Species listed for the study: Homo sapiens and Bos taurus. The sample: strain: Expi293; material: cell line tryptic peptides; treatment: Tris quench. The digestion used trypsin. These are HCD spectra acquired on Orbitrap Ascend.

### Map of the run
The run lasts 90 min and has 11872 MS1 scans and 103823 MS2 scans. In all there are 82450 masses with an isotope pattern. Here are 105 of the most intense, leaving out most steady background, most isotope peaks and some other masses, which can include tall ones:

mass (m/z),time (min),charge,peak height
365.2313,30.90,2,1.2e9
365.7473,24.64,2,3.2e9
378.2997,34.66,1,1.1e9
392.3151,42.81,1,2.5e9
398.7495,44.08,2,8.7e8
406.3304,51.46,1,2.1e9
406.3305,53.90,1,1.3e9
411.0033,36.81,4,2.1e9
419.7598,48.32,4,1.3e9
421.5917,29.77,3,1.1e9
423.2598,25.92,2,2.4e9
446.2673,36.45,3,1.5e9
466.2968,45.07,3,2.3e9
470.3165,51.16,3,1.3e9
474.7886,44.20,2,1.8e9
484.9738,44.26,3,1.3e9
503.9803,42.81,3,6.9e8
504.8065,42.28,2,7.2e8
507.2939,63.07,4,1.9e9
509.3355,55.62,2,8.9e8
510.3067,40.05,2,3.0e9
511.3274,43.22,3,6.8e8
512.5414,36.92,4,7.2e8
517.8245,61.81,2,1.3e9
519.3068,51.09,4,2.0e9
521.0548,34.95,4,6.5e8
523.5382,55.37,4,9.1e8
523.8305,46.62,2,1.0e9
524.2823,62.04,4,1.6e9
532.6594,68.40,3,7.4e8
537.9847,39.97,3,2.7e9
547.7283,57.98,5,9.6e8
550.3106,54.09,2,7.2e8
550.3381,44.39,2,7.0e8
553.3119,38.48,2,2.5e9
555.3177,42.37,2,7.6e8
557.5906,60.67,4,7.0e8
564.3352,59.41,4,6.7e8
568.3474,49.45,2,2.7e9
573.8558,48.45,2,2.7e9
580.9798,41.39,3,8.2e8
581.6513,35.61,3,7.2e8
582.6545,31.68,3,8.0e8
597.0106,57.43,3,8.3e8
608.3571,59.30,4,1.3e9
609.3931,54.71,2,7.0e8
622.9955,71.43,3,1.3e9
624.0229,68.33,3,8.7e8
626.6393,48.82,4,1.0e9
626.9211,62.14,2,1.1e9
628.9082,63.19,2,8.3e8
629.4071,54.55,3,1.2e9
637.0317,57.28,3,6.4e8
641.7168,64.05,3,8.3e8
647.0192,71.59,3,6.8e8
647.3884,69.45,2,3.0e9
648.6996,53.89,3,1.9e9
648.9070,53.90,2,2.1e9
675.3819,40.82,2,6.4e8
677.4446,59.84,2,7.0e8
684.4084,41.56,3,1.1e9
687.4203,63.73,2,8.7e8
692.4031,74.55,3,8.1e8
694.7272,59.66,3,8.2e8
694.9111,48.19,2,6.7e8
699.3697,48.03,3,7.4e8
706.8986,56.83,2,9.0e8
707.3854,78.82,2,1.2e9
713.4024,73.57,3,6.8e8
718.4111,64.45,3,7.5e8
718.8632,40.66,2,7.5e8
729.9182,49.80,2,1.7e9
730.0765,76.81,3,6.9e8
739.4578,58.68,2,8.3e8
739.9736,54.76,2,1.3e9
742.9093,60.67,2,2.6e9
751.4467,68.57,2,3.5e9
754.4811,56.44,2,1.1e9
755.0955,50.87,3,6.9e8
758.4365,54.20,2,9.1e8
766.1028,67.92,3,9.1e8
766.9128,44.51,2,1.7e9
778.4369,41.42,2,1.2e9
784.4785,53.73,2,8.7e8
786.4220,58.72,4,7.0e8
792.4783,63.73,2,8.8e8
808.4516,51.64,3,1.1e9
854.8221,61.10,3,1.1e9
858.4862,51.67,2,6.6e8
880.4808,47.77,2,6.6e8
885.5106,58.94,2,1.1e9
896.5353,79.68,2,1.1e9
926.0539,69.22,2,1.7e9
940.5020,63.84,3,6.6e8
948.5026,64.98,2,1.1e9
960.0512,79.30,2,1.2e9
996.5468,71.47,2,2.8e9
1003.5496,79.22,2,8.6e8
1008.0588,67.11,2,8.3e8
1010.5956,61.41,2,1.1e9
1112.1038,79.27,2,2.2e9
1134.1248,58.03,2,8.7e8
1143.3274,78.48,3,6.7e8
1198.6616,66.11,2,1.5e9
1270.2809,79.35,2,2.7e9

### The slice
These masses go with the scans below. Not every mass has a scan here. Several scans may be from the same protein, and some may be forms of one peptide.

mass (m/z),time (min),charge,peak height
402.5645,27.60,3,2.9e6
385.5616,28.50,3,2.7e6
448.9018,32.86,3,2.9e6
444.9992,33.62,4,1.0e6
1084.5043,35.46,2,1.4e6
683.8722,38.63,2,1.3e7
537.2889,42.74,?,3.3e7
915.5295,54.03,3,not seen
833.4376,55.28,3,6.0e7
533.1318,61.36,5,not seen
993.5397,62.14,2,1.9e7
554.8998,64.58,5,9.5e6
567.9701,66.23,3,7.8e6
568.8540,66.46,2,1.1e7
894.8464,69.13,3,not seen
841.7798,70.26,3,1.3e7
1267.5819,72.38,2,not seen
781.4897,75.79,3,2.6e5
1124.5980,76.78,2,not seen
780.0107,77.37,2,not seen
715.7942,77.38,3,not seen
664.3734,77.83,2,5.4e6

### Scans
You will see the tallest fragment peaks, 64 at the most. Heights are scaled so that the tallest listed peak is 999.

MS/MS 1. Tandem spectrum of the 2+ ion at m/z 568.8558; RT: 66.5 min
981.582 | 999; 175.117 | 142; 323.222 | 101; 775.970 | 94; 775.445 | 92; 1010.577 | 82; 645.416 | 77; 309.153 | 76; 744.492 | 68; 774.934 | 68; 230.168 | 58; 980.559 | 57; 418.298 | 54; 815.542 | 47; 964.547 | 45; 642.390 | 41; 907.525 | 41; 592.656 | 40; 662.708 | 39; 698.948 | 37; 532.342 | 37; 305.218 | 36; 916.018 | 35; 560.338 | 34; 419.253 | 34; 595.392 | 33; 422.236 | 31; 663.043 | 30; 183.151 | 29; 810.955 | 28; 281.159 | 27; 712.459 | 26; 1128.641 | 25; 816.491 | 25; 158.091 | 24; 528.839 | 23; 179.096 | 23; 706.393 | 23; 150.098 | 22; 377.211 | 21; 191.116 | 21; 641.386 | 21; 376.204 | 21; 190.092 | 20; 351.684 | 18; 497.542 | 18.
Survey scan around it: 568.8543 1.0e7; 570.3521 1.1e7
Labelled peaks:
175.117: y1+
419.253: b1+
532.342: b2+
645.416: b3+
744.492: b4+
815.542: b5+
158.091: y1-NH3+
376.204: y3-NH3+
560.338: precursor-NH3++
Peptide call: (tmtpro)-NLLVAFR
Confidence in the match: high, 98%

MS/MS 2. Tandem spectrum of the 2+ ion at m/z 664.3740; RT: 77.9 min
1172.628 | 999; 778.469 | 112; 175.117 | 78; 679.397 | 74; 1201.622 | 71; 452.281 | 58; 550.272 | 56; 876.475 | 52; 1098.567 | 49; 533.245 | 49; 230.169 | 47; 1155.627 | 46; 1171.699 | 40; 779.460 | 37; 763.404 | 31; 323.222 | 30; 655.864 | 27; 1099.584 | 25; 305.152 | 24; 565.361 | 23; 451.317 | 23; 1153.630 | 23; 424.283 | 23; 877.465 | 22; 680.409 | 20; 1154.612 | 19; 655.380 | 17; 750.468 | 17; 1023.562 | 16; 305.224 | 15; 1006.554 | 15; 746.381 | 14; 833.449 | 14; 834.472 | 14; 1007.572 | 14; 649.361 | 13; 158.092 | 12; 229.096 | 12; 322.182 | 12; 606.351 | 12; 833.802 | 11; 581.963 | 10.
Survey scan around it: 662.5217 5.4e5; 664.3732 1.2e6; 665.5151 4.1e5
Labelled peaks:
175.117: y1+
322.182: y2+
550.272: y4+
649.361: y5+
763.404: y6+
876.475: y7+
452.281: b1+
565.361: b2+
679.397: b3+
778.469: b4+
1006.554: b6+
1153.630: b7+
158.092: y1-NH3+
305.152: y2-NH3+
533.245: y4-NH3+
424.283: a1+
655.380: precursor-H2O++
655.864: precursor-NH3++
Peptide call: (tmtpro)-FLNVPMFR
Confidence in the match: high, 99%

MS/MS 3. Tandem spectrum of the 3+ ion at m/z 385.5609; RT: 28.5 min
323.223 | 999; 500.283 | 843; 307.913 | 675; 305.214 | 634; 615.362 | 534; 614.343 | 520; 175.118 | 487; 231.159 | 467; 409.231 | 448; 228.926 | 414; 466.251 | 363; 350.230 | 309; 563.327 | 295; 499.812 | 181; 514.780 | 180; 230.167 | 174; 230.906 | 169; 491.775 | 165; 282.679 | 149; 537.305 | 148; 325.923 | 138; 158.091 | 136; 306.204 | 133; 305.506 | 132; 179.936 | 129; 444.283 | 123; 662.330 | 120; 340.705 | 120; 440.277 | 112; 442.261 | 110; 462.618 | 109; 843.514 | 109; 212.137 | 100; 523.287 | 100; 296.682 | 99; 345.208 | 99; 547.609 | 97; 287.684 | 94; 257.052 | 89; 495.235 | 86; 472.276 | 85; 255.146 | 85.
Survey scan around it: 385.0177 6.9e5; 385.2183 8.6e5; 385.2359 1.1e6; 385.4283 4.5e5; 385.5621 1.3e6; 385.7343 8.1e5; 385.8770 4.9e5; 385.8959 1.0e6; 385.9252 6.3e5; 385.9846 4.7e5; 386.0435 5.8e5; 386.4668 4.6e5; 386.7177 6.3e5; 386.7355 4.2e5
Labelled peaks:
175.118: y1+
563.327: y5+
231.159: b1++
296.682: b2++
345.208: b3++
442.261: b5++
158.091: y1-NH3+
255.146: y2-NH3+
305.214: intact tag
Peptide call: (tmtpro)-RMPPPPR
Confidence in the match: fairly high, 95%

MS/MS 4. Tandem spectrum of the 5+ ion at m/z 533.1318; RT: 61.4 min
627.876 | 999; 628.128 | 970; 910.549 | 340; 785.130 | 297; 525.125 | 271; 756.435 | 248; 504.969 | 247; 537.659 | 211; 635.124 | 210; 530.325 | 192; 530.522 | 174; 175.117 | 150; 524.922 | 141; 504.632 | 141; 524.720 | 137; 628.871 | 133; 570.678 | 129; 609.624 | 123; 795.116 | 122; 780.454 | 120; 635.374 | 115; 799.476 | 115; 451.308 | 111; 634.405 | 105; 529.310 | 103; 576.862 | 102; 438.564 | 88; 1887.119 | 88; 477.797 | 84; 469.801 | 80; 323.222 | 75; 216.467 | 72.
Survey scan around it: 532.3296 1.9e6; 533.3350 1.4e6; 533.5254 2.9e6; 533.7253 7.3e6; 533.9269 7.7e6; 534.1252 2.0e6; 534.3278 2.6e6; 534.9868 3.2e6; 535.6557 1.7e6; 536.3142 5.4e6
Labelled peaks: -
Peptide call: unidentified

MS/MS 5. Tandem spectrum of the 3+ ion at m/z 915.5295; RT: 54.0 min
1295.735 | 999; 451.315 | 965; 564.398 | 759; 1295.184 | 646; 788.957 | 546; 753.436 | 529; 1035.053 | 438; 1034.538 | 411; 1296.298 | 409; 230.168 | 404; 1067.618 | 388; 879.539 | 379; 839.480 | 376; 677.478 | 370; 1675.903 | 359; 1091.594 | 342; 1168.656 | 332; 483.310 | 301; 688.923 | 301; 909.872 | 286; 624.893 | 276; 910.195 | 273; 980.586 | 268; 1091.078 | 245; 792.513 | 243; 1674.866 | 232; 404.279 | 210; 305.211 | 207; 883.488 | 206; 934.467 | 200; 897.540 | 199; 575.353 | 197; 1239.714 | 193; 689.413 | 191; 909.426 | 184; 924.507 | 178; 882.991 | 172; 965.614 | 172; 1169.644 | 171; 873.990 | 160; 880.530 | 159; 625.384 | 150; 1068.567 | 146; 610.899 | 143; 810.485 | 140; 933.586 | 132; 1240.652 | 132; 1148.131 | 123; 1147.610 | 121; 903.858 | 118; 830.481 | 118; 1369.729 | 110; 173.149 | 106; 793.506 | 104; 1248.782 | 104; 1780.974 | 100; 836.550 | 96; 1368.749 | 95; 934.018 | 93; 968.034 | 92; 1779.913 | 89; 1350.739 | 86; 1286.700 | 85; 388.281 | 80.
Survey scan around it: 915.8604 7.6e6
Labelled peaks:
451.315: y1+
564.398: y2+
677.478: y3+
792.513: y4+
879.539: y5+
980.586: y6+
1067.618: y7+
1168.656: y8+
1239.714: y9+
1368.749: y10+
1779.913: y14+
404.279: b1+
965.614: b3+
483.310: b3++
575.353: b5++
1248.782: b6+
624.893: b6++
688.923: b7++
753.436: b8++
788.957: b9++
839.480: b10++
882.991: b11++
1034.538: b14++
1091.078: b15++
1147.610: b16++
1350.739: y10-H2O+
830.481: b10-H2O++
873.990: b11-H2O++
924.507: b12-H2O++
968.034: b13-H2O++
909.872: precursor-NH3+++
305.211: intact tag
883.488: b11++ isotope
Peptide call: (tmtpro)-VK(tmtpro)EPSVQEATSTSDILK(tmtpro)
Confidence in the match: high, 99%

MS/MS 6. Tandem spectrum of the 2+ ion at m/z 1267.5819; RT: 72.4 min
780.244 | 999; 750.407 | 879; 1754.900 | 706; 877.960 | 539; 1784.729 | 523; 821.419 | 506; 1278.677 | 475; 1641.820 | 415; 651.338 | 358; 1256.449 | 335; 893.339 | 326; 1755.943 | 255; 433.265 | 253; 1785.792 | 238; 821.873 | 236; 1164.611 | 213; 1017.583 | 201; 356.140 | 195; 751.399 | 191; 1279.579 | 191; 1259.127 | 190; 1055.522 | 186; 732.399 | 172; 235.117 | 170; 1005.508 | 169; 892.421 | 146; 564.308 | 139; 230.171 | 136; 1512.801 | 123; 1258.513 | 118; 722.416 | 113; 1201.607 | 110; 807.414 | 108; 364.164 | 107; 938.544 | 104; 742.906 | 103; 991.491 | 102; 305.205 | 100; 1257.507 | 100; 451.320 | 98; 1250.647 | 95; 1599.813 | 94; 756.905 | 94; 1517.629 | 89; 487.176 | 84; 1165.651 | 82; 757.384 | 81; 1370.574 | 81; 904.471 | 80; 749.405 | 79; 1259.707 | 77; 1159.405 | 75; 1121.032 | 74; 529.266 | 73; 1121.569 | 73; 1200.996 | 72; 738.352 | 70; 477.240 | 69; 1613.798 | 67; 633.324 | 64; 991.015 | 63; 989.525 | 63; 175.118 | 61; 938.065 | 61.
Labelled peaks:
780.244: y6+
893.339: y7+
1517.629: y12+
1784.729: y15+
433.265: b1+
564.308: b2+
651.338: b3+
750.407: b4+
904.471: b6+
1017.583: b7+
1164.611: b8+
1278.677: b9+
1512.801: b11+
756.905: b11++
1641.820: b12+
821.419: b12++
1754.900: b13+
877.960: b13++
991.015: b15++
1055.522: b16++
1121.032: b17++
633.324: b3-H2O+
732.399: b4-H2O+
722.416: a4+
235.117: PH internal
356.140: PEE internal
477.240: PHEI internal
Peptide call: (tmtpro)-QMSVPGIFNPHEIPEEMC(cam)D
Confidence in the match: high, 99%

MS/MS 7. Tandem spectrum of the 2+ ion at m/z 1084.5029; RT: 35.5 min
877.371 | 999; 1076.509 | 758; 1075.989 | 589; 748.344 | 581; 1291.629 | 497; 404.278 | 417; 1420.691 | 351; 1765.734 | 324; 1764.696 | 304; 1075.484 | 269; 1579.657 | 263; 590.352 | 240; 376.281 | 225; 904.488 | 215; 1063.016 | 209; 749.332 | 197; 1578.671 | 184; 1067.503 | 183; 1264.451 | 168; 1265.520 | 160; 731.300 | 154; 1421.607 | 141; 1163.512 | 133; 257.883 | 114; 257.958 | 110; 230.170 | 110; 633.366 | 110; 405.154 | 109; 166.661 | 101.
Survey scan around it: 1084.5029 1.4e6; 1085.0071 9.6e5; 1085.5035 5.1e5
Labelled peaks:
748.344: y6+
877.371: y7+
1578.671: y14+
1764.696: y16+
404.278: b1+
590.352: b3+
904.488: b6+
1291.629: b10+
1420.691: b11+
405.154: y3-NH3+
731.300: y6-NH3+
376.281: a1+
1075.484: precursor-H2O++
1075.989: precursor-NH3++
Peptide call: (tmtpro)-VGESNLTNGDEPTQC(cam)SR
Confidence in the match: fairly high, 90%

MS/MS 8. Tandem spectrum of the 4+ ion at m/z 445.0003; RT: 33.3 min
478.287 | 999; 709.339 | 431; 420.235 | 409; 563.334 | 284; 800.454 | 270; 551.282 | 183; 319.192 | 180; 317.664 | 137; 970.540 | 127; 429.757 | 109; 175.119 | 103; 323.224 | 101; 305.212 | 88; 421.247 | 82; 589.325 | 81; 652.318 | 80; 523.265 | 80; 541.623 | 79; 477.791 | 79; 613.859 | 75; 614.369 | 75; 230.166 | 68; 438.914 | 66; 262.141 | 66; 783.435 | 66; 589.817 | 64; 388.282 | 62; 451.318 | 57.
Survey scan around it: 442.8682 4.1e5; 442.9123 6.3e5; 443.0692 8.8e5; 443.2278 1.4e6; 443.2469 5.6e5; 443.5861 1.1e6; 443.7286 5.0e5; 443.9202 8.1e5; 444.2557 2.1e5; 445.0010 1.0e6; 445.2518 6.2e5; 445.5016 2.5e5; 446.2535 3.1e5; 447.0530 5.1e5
Labelled peaks:
451.318: y1+
429.757: y4++
478.287: y5++
319.192: y5+++
563.334: y7++
613.859: y8++
420.235: b1+
551.282: b2+
652.318: b3+
709.339: b4+
421.247: y4-NH3++
305.212: intact tag
Peptide call: (tmtpro)-DMTGLPHNRK(tmtpro)
Confidence in the match: high, 99%

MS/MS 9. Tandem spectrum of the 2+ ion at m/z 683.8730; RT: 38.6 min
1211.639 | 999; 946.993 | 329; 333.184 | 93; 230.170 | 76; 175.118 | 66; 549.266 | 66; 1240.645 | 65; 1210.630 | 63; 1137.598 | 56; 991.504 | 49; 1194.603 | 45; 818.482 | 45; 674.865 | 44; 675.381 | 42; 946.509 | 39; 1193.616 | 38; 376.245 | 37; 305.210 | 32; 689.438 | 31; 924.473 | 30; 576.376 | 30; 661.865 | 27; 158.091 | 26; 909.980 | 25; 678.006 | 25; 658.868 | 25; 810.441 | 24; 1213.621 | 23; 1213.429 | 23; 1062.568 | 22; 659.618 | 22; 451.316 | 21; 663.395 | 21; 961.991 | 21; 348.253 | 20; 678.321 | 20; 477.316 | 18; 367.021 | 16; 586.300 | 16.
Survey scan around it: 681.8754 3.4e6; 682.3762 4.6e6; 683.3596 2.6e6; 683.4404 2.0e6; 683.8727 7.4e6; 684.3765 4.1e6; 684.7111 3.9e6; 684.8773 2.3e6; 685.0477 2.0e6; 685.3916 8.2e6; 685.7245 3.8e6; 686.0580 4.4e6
Labelled peaks:
175.118: y1+
333.184: y3+
549.266: y5+
991.504: y9+
376.245: b1+
576.376: b3+
689.438: b4+
818.482: b5+
158.091: y1-NH3+
348.253: a1+
674.865: precursor-H2O++
305.210: intact tag
Peptide call: (tmtpro)-ATVLESEGTR
Confidence in the match: high, 99%

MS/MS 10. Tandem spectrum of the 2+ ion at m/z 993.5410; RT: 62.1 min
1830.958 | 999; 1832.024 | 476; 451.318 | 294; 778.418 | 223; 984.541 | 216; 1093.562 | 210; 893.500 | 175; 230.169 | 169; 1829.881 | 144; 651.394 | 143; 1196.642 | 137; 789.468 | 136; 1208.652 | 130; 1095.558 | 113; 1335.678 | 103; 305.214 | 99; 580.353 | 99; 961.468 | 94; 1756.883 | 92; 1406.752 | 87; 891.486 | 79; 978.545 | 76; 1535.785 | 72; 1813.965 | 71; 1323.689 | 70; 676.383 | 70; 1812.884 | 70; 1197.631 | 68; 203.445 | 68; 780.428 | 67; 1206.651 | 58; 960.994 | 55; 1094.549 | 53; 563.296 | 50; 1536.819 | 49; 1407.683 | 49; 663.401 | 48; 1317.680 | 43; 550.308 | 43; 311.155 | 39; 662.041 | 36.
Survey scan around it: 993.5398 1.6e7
Labelled peaks:
451.318: y1+
580.353: y2+
651.394: y3+
780.428: y4+
1095.558: y7+
1208.652: y8+
1323.689: y9+
550.308: b3+
663.401: b4+
778.418: b5+
891.486: b6+
978.545: b7+
1093.562: b8+
1206.651: b9+
1335.678: b10+
1406.752: b11+
1535.785: b12+
1317.680: b10-H2O+
984.541: precursor-H2O++
305.214: intact tag
Peptide call: (tmtpro)-GSTLDLSDLEAEK(tmtpro)
Confidence in the match: high, 99%

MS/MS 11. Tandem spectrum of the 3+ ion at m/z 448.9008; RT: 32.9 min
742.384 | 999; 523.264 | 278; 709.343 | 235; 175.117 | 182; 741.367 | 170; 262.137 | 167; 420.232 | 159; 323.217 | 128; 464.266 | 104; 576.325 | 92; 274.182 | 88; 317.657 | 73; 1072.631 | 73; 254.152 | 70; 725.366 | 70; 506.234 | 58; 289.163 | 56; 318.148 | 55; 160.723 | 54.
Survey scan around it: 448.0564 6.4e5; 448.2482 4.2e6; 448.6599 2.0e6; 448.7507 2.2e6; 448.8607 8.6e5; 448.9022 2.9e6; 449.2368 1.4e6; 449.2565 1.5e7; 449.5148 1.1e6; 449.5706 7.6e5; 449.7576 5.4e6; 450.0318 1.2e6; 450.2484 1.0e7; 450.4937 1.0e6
Relative to scan 8, this peptide measures about 432.29 Da lighter. The peaks in common include that scan's b1+ and b4+. Shifted by that mass, divided by the ion's charge: that scan's y5++ to 262.137 (y4++ here).
Labelled peaks:
175.117: y1+
289.163: y2+
523.264: y4+
262.137: y4++
420.232: b1+
709.343: b4+
506.234: y4-NH3+
Peptide call: (tmtpro)-DMTGLPHNR
Confidence in the match: fairly high, 90%

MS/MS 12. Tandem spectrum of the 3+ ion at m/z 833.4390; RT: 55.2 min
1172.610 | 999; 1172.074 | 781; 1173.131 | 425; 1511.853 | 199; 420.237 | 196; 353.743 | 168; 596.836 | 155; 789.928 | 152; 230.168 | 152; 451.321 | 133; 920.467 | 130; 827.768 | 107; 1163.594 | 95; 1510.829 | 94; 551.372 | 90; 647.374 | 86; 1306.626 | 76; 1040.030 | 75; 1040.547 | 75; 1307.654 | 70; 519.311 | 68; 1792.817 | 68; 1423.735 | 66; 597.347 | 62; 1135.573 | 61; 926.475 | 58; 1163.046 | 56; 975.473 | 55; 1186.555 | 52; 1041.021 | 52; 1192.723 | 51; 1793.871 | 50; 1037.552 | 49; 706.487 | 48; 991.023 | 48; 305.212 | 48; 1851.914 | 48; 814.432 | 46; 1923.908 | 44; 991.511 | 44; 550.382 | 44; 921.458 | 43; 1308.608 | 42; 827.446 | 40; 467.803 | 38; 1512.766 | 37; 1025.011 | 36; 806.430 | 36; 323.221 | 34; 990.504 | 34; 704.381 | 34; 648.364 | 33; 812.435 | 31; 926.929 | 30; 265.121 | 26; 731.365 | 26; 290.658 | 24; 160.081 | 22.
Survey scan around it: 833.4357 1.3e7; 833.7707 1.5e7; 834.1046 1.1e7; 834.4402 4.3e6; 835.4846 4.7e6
Labelled peaks:
451.321: y1+
550.382: y2+
706.487: y3+
353.743: y3++
467.803: y5++
596.836: y7++
789.928: y11++
1851.914: y14+
926.475: y14++
990.504: y15++
1040.030: y16++
420.237: b1+
519.311: b2+
647.374: b3+
704.381: b4+
920.467: b6+
991.511: b7+
1306.626: b10+
1792.817: b14+
827.446: precursor-H2O+++
827.768: precursor-NH3+++
305.212: intact tag
Peptide call: (tmtpro)-DVQGTDASLDEELDRVK(tmtpro)
Confidence in the match: high, 99%

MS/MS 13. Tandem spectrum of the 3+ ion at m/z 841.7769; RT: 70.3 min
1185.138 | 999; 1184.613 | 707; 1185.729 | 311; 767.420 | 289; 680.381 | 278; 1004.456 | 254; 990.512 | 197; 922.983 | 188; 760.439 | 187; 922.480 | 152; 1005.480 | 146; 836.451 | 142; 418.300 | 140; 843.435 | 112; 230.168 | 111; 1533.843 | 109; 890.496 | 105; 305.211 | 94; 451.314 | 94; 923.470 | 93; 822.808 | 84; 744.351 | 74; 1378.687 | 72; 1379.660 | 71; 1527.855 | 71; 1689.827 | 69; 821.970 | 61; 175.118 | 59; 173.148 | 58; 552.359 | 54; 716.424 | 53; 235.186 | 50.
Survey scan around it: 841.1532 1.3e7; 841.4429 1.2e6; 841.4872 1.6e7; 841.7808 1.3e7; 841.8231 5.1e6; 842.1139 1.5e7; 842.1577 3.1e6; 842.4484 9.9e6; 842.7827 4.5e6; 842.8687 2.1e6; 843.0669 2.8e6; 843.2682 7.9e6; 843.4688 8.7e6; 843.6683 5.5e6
Labelled peaks:
175.118: y1+
744.351: y7+
1004.456: y9+
1533.843: y11+
767.420: y11++
922.480: y13++
418.300: b1+
680.381: b3+
990.512: b5+
760.439: b7++
890.496: b9++
305.211: intact tag
922.983: y13++ isotope
Peptide call: (tmtpro)-LFDYFPK(tmtpro)PYPNSEAAR
Confidence in the match: fairly high, 90%

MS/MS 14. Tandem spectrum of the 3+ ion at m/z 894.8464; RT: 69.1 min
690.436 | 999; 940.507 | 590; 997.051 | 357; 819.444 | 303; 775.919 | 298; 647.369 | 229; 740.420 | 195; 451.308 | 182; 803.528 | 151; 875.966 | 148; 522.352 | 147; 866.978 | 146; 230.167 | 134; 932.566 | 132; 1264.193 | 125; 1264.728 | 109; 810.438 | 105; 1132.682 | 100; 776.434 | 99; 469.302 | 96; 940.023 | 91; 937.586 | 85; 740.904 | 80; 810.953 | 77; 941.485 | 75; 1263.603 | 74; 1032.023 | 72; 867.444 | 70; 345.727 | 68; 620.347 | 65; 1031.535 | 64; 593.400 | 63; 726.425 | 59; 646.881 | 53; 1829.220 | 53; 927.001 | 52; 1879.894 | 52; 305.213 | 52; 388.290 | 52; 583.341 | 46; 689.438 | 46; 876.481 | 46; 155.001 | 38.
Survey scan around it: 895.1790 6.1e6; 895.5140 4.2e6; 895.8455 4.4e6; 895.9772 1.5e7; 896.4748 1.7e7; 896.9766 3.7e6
Labelled peaks:
451.308: y1+
522.352: y2+
593.400: y3+
690.436: y4+
345.727: y4++
803.528: y5+
932.566: y6+
1132.682: y8+
937.586: b3+
469.302: b3++
583.341: b5++
647.369: b6++
740.420: b7++
775.919: b8++
819.444: b9++
940.507: b11++
997.051: b12++
810.438: b9-H2O++
810.953: b9-NH3++
866.978: b10-H2O++
305.213: intact tag
Peptide call: (tmtpro)-K(tmtpro)AEPMQWASLELPAAK(tmtpro)
Confidence in the match: high, 99%

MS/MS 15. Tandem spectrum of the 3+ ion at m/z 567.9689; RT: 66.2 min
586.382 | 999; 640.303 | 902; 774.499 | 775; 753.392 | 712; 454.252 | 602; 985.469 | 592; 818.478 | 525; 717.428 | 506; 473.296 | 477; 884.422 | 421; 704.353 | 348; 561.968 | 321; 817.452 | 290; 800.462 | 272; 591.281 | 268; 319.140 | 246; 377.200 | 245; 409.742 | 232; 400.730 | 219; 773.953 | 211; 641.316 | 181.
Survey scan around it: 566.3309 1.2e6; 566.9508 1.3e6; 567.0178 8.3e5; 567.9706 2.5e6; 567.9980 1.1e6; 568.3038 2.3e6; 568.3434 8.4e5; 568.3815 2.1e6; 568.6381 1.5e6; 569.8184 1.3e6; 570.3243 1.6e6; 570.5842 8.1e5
Labelled peaks:
454.252: y4+
640.303: y6+
753.392: y7+
377.200: y7++
884.422: y8+
985.469: y9+
473.296: b2+
586.382: b3+
717.428: b4+
818.478: b5+
800.462: b5-H2O+
561.968: precursor-H2O+++
Peptide call: (tmtpro)-PAIMTMLADHAAR
Confidence in the match: high, 99%

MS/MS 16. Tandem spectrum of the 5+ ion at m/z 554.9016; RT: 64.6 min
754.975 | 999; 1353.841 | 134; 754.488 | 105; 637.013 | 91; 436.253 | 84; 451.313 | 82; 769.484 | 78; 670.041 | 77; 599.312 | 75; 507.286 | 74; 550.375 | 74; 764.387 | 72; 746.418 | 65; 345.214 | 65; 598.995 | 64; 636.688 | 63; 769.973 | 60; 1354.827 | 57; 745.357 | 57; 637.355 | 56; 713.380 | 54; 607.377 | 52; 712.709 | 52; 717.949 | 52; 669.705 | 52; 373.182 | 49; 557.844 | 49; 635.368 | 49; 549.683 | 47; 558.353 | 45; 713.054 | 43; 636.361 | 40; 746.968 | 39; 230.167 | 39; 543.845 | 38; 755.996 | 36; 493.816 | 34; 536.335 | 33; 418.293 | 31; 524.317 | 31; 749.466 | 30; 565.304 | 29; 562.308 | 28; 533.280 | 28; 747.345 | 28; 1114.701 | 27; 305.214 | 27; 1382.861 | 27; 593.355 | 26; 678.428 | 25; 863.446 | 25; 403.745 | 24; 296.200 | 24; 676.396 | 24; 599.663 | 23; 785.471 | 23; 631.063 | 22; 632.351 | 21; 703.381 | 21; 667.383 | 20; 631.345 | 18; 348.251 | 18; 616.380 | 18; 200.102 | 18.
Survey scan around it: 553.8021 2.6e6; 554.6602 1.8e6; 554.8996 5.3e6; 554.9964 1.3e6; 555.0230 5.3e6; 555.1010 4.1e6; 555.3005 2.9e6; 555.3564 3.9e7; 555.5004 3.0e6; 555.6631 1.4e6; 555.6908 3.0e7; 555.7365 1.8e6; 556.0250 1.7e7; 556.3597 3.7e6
Labelled peaks:
533.280: y4+
745.357: y6+
373.182: y6++
565.304: y11+++
598.995: y12+++
636.688: y13+++
669.705: y14+++
712.709: y15+++
436.253: b1+
507.286: b2+
764.387: b4+
863.446: b5+
713.380: y9-H2O++
599.312: b8-NH3++
305.214: intact tag
670.041: y14+++ isotope
Peptide call: (tmtpro)-MAQEVLTHLK(tmtpro)EHPDAWTR
Confidence in the match: high, 99%

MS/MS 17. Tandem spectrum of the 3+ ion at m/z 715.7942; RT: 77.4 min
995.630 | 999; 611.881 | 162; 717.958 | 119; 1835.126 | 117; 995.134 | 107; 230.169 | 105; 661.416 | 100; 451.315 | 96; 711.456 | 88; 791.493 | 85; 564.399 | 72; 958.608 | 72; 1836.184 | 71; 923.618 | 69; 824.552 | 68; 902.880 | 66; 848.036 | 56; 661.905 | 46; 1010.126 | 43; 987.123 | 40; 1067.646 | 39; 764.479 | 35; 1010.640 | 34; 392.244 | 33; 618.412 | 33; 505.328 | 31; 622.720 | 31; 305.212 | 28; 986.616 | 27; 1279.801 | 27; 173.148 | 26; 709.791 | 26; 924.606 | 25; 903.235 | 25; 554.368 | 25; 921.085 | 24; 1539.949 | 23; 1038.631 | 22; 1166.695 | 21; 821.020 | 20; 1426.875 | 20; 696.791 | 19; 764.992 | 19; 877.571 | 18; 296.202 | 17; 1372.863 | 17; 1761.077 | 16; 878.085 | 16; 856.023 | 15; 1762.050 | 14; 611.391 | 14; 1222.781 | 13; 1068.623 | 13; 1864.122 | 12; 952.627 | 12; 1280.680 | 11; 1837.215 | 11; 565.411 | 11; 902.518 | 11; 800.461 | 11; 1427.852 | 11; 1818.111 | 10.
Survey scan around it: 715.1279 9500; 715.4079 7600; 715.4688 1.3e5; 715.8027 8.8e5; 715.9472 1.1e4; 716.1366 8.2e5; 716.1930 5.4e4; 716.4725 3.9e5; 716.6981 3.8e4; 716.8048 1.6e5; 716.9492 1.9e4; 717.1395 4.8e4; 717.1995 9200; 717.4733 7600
Labelled peaks:
451.315: y1+
564.399: y2+
824.552: y4+
923.618: y5+
1038.631: y6+
764.479: y8++
821.020: y9++
877.571: y10++
392.244: b1+
505.328: b2+
618.412: b3+
554.368: b5++
611.881: b6++
661.416: b7++
717.958: b8++
791.493: b9++
848.036: b10++
709.791: precursor-H2O+++
305.212: intact tag
Peptide call: (tmtpro)-SLLGK(tmtpro)DVLFLK(tmtpro)
Confidence in the match: high, 99%

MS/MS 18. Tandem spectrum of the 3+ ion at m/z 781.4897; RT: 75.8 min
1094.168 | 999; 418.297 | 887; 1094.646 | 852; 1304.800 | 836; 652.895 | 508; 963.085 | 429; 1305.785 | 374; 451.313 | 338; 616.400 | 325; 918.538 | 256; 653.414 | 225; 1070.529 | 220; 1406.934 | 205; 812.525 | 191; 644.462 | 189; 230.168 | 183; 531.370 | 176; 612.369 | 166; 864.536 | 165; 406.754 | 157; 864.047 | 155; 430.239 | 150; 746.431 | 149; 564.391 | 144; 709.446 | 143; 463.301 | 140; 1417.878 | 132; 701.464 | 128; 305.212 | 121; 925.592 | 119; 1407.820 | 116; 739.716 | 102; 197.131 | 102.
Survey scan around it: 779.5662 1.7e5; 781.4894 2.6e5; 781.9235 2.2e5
Labelled peaks:
1304.800: y8+
652.895: y8++
1417.878: y9+
709.446: y9++
864.047: y12++
963.085: y14++
418.297: b1+
616.400: b3+
812.525: b5+
925.592: b6+
918.538: PYK(tmtpro)PQ internal
305.212: intact tag
Peptide call: (tmtpro)-LPTPVLLPYK(tmtpro)PQVIR
Confidence in the match: fairly high, 90%

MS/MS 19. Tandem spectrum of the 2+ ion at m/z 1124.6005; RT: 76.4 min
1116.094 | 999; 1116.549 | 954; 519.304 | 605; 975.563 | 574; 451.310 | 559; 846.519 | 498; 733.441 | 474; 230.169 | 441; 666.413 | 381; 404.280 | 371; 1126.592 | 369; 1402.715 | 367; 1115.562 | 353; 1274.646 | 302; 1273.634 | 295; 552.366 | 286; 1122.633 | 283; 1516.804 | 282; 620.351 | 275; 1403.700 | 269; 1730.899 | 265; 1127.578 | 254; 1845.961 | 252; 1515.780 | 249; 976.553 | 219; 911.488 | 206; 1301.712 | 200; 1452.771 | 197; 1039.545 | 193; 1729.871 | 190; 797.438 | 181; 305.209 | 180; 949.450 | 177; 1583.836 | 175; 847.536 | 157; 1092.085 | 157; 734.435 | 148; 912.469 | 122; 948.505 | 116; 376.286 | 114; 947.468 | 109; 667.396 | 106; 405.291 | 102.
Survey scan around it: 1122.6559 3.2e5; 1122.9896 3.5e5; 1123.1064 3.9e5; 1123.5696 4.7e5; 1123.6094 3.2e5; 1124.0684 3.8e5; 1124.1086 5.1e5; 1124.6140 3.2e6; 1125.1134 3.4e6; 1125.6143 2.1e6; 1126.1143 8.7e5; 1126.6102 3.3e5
Labelled peaks:
451.310: y1+
552.366: y2+
666.413: y3+
797.438: y4+
911.488: y5+
1039.545: y6+
1126.592: y7+
1273.634: y8+
1402.715: y9+
1515.780: y10+
1729.871: y12+
404.280: b1+
519.304: b2+
620.351: b3+
733.441: b4+
846.519: b5+
975.563: b6+
1122.633: b7+
376.286: a1+
1116.094: precursor-NH3++
1274.646: y8+ isotope
Peptide call: (tmtpro)-VDTILEFSQNMNTK(tmtpro)
Confidence in the match: high, 99%

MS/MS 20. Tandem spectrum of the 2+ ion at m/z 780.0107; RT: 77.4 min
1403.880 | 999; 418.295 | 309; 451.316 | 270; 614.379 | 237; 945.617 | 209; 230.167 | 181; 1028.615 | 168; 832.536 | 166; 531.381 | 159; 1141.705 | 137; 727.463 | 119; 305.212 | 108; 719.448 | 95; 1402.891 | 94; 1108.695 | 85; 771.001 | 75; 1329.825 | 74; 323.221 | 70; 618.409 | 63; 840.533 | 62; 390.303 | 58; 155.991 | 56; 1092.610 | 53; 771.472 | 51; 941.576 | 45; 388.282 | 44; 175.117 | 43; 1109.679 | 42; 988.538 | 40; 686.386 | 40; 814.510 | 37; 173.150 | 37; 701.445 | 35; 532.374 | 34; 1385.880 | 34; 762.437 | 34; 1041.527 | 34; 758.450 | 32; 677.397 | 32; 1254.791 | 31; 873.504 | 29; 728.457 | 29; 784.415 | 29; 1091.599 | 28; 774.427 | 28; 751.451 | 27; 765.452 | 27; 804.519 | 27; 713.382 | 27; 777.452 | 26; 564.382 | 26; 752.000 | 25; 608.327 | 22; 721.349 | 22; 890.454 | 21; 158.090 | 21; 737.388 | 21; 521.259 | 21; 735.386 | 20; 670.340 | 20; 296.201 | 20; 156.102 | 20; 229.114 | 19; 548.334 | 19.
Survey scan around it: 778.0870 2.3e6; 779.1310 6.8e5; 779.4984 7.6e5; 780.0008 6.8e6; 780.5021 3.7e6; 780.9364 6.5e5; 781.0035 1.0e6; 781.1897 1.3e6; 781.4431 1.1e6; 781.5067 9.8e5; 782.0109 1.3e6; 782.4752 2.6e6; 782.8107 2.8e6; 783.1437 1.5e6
Labelled peaks:
451.316: y1+
614.379: y2+
727.463: y3+
840.533: y4+
941.576: y5+
1028.615: y6+
1141.705: y7+
418.295: b1+
531.381: b2+
618.409: b3+
719.448: b4+
832.536: b5+
945.617: b6+
1108.695: b7+
701.445: b4-H2O+
390.303: a1+
771.001: precursor-H2O++
771.472: precursor-NH3++
305.212: intact tag
Peptide call: (tmtpro)-LISTLIYK(tmtpro)
Confidence in the match: fairly high, 90%

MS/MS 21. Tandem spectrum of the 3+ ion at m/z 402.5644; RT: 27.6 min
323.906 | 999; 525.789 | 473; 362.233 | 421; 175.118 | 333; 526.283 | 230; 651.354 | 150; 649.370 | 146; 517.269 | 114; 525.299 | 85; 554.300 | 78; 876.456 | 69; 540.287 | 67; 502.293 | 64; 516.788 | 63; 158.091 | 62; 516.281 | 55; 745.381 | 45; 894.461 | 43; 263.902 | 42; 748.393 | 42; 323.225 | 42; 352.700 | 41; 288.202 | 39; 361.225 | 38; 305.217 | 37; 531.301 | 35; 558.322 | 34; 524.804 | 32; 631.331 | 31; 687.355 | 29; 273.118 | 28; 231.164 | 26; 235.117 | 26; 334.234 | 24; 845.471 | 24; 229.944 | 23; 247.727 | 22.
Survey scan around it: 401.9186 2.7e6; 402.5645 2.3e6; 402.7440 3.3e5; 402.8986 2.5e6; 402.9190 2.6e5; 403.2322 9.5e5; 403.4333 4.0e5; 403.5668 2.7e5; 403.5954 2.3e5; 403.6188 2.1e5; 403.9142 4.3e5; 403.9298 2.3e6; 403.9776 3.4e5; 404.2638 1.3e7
Labelled peaks: -
Peptide call: none found

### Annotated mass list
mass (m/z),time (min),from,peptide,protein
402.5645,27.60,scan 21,unassigned,-
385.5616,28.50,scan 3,(tmtpro)-RMPPPPR,SRRM1
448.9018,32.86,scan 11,(tmtpro)-DMTGLPHNR,AGFG1
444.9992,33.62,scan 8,(tmtpro)-DMTGLPHNRK(tmtpro),AGFG1
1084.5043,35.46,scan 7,(tmtpro)-VGESNLTNGDEPTQC(cam)SR,MMS19
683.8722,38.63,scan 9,(tmtpro)-ATVLESEGTR,STOML2
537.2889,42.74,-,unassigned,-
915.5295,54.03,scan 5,(tmtpro)-VK(tmtpro)EPSVQEATSTSDILK(tmtpro),SRRM1
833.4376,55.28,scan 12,(tmtpro)-DVQGTDASLDEELDRVK(tmtpro),STOML2
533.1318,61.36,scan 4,unassigned,-
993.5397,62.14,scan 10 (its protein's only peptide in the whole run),(tmtpro)-GSTLDLSDLEAEK(tmtpro),SCD (rests on one peptide)
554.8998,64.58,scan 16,(tmtpro)-MAQEVLTHLK(tmtpro)EHPDAWTR,XPO1
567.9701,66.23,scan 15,(tmtpro)-PAIMTMLADHAAR,XPO1
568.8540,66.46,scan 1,(tmtpro)-NLLVAFR,MMS19
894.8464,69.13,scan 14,(tmtpro)-K(tmtpro)AEPMQWASLELPAAK(tmtpro),CHORDC1
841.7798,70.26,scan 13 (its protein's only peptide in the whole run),(tmtpro)-LFDYFPK(tmtpro)PYPNSEAAR,CYC1 (rests on one peptide)
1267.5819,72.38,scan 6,(tmtpro)-QMSVPGIFNPHEIPEEMC(cam)D,XPO1
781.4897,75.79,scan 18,(tmtpro)-LPTPVLLPYK(tmtpro)PQVIR,MMS19
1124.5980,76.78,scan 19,(tmtpro)-VDTILEFSQNMNTK(tmtpro),XPO1
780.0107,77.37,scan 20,(tmtpro)-LISTLIYK(tmtpro),XPO1
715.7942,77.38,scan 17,(tmtpro)-SLLGK(tmtpro)DVLFLK(tmtpro),PGK1 (or a close relative)
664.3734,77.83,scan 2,(tmtpro)-FLNVPMFR,XPO1

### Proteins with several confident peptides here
- Scans 1, 7 and 18: 3 peptides of MMS19 nucleotide excision repair protein homolog (MMS19, Q96T76). These scans cover residues 189-195, 535-551 and 984-998 of its 1030 residues.
- Scans 2, 6, 15, 16, 19 and 20: 6 peptides of Exportin-1 (XPO1, O14980). These scans cover residues 2-14, 45-76, 246-261 and 1053-1071 of its 1071 residues.
- Scans 3 and 5: 2 peptides of Serine/arginine repetitive matrix protein 1 (SRRM1, Q8IYB3). These scans cover residues 230-246 and 331-337 of its 904 residues.
- Scans 8 and 11: 2 peptides of Arf-GAP domain and FG repeat-containing protein 1 (AGFG1, P52594). These scans cover residues 19-28 of its 562 residues.
- Scans 9 and 12: 2 peptides of Stomatin-like protein 2, mitochondrial (STOML2, Q9UJZ1). These scans cover residues 202-211 and 338-354 of its 356 residues.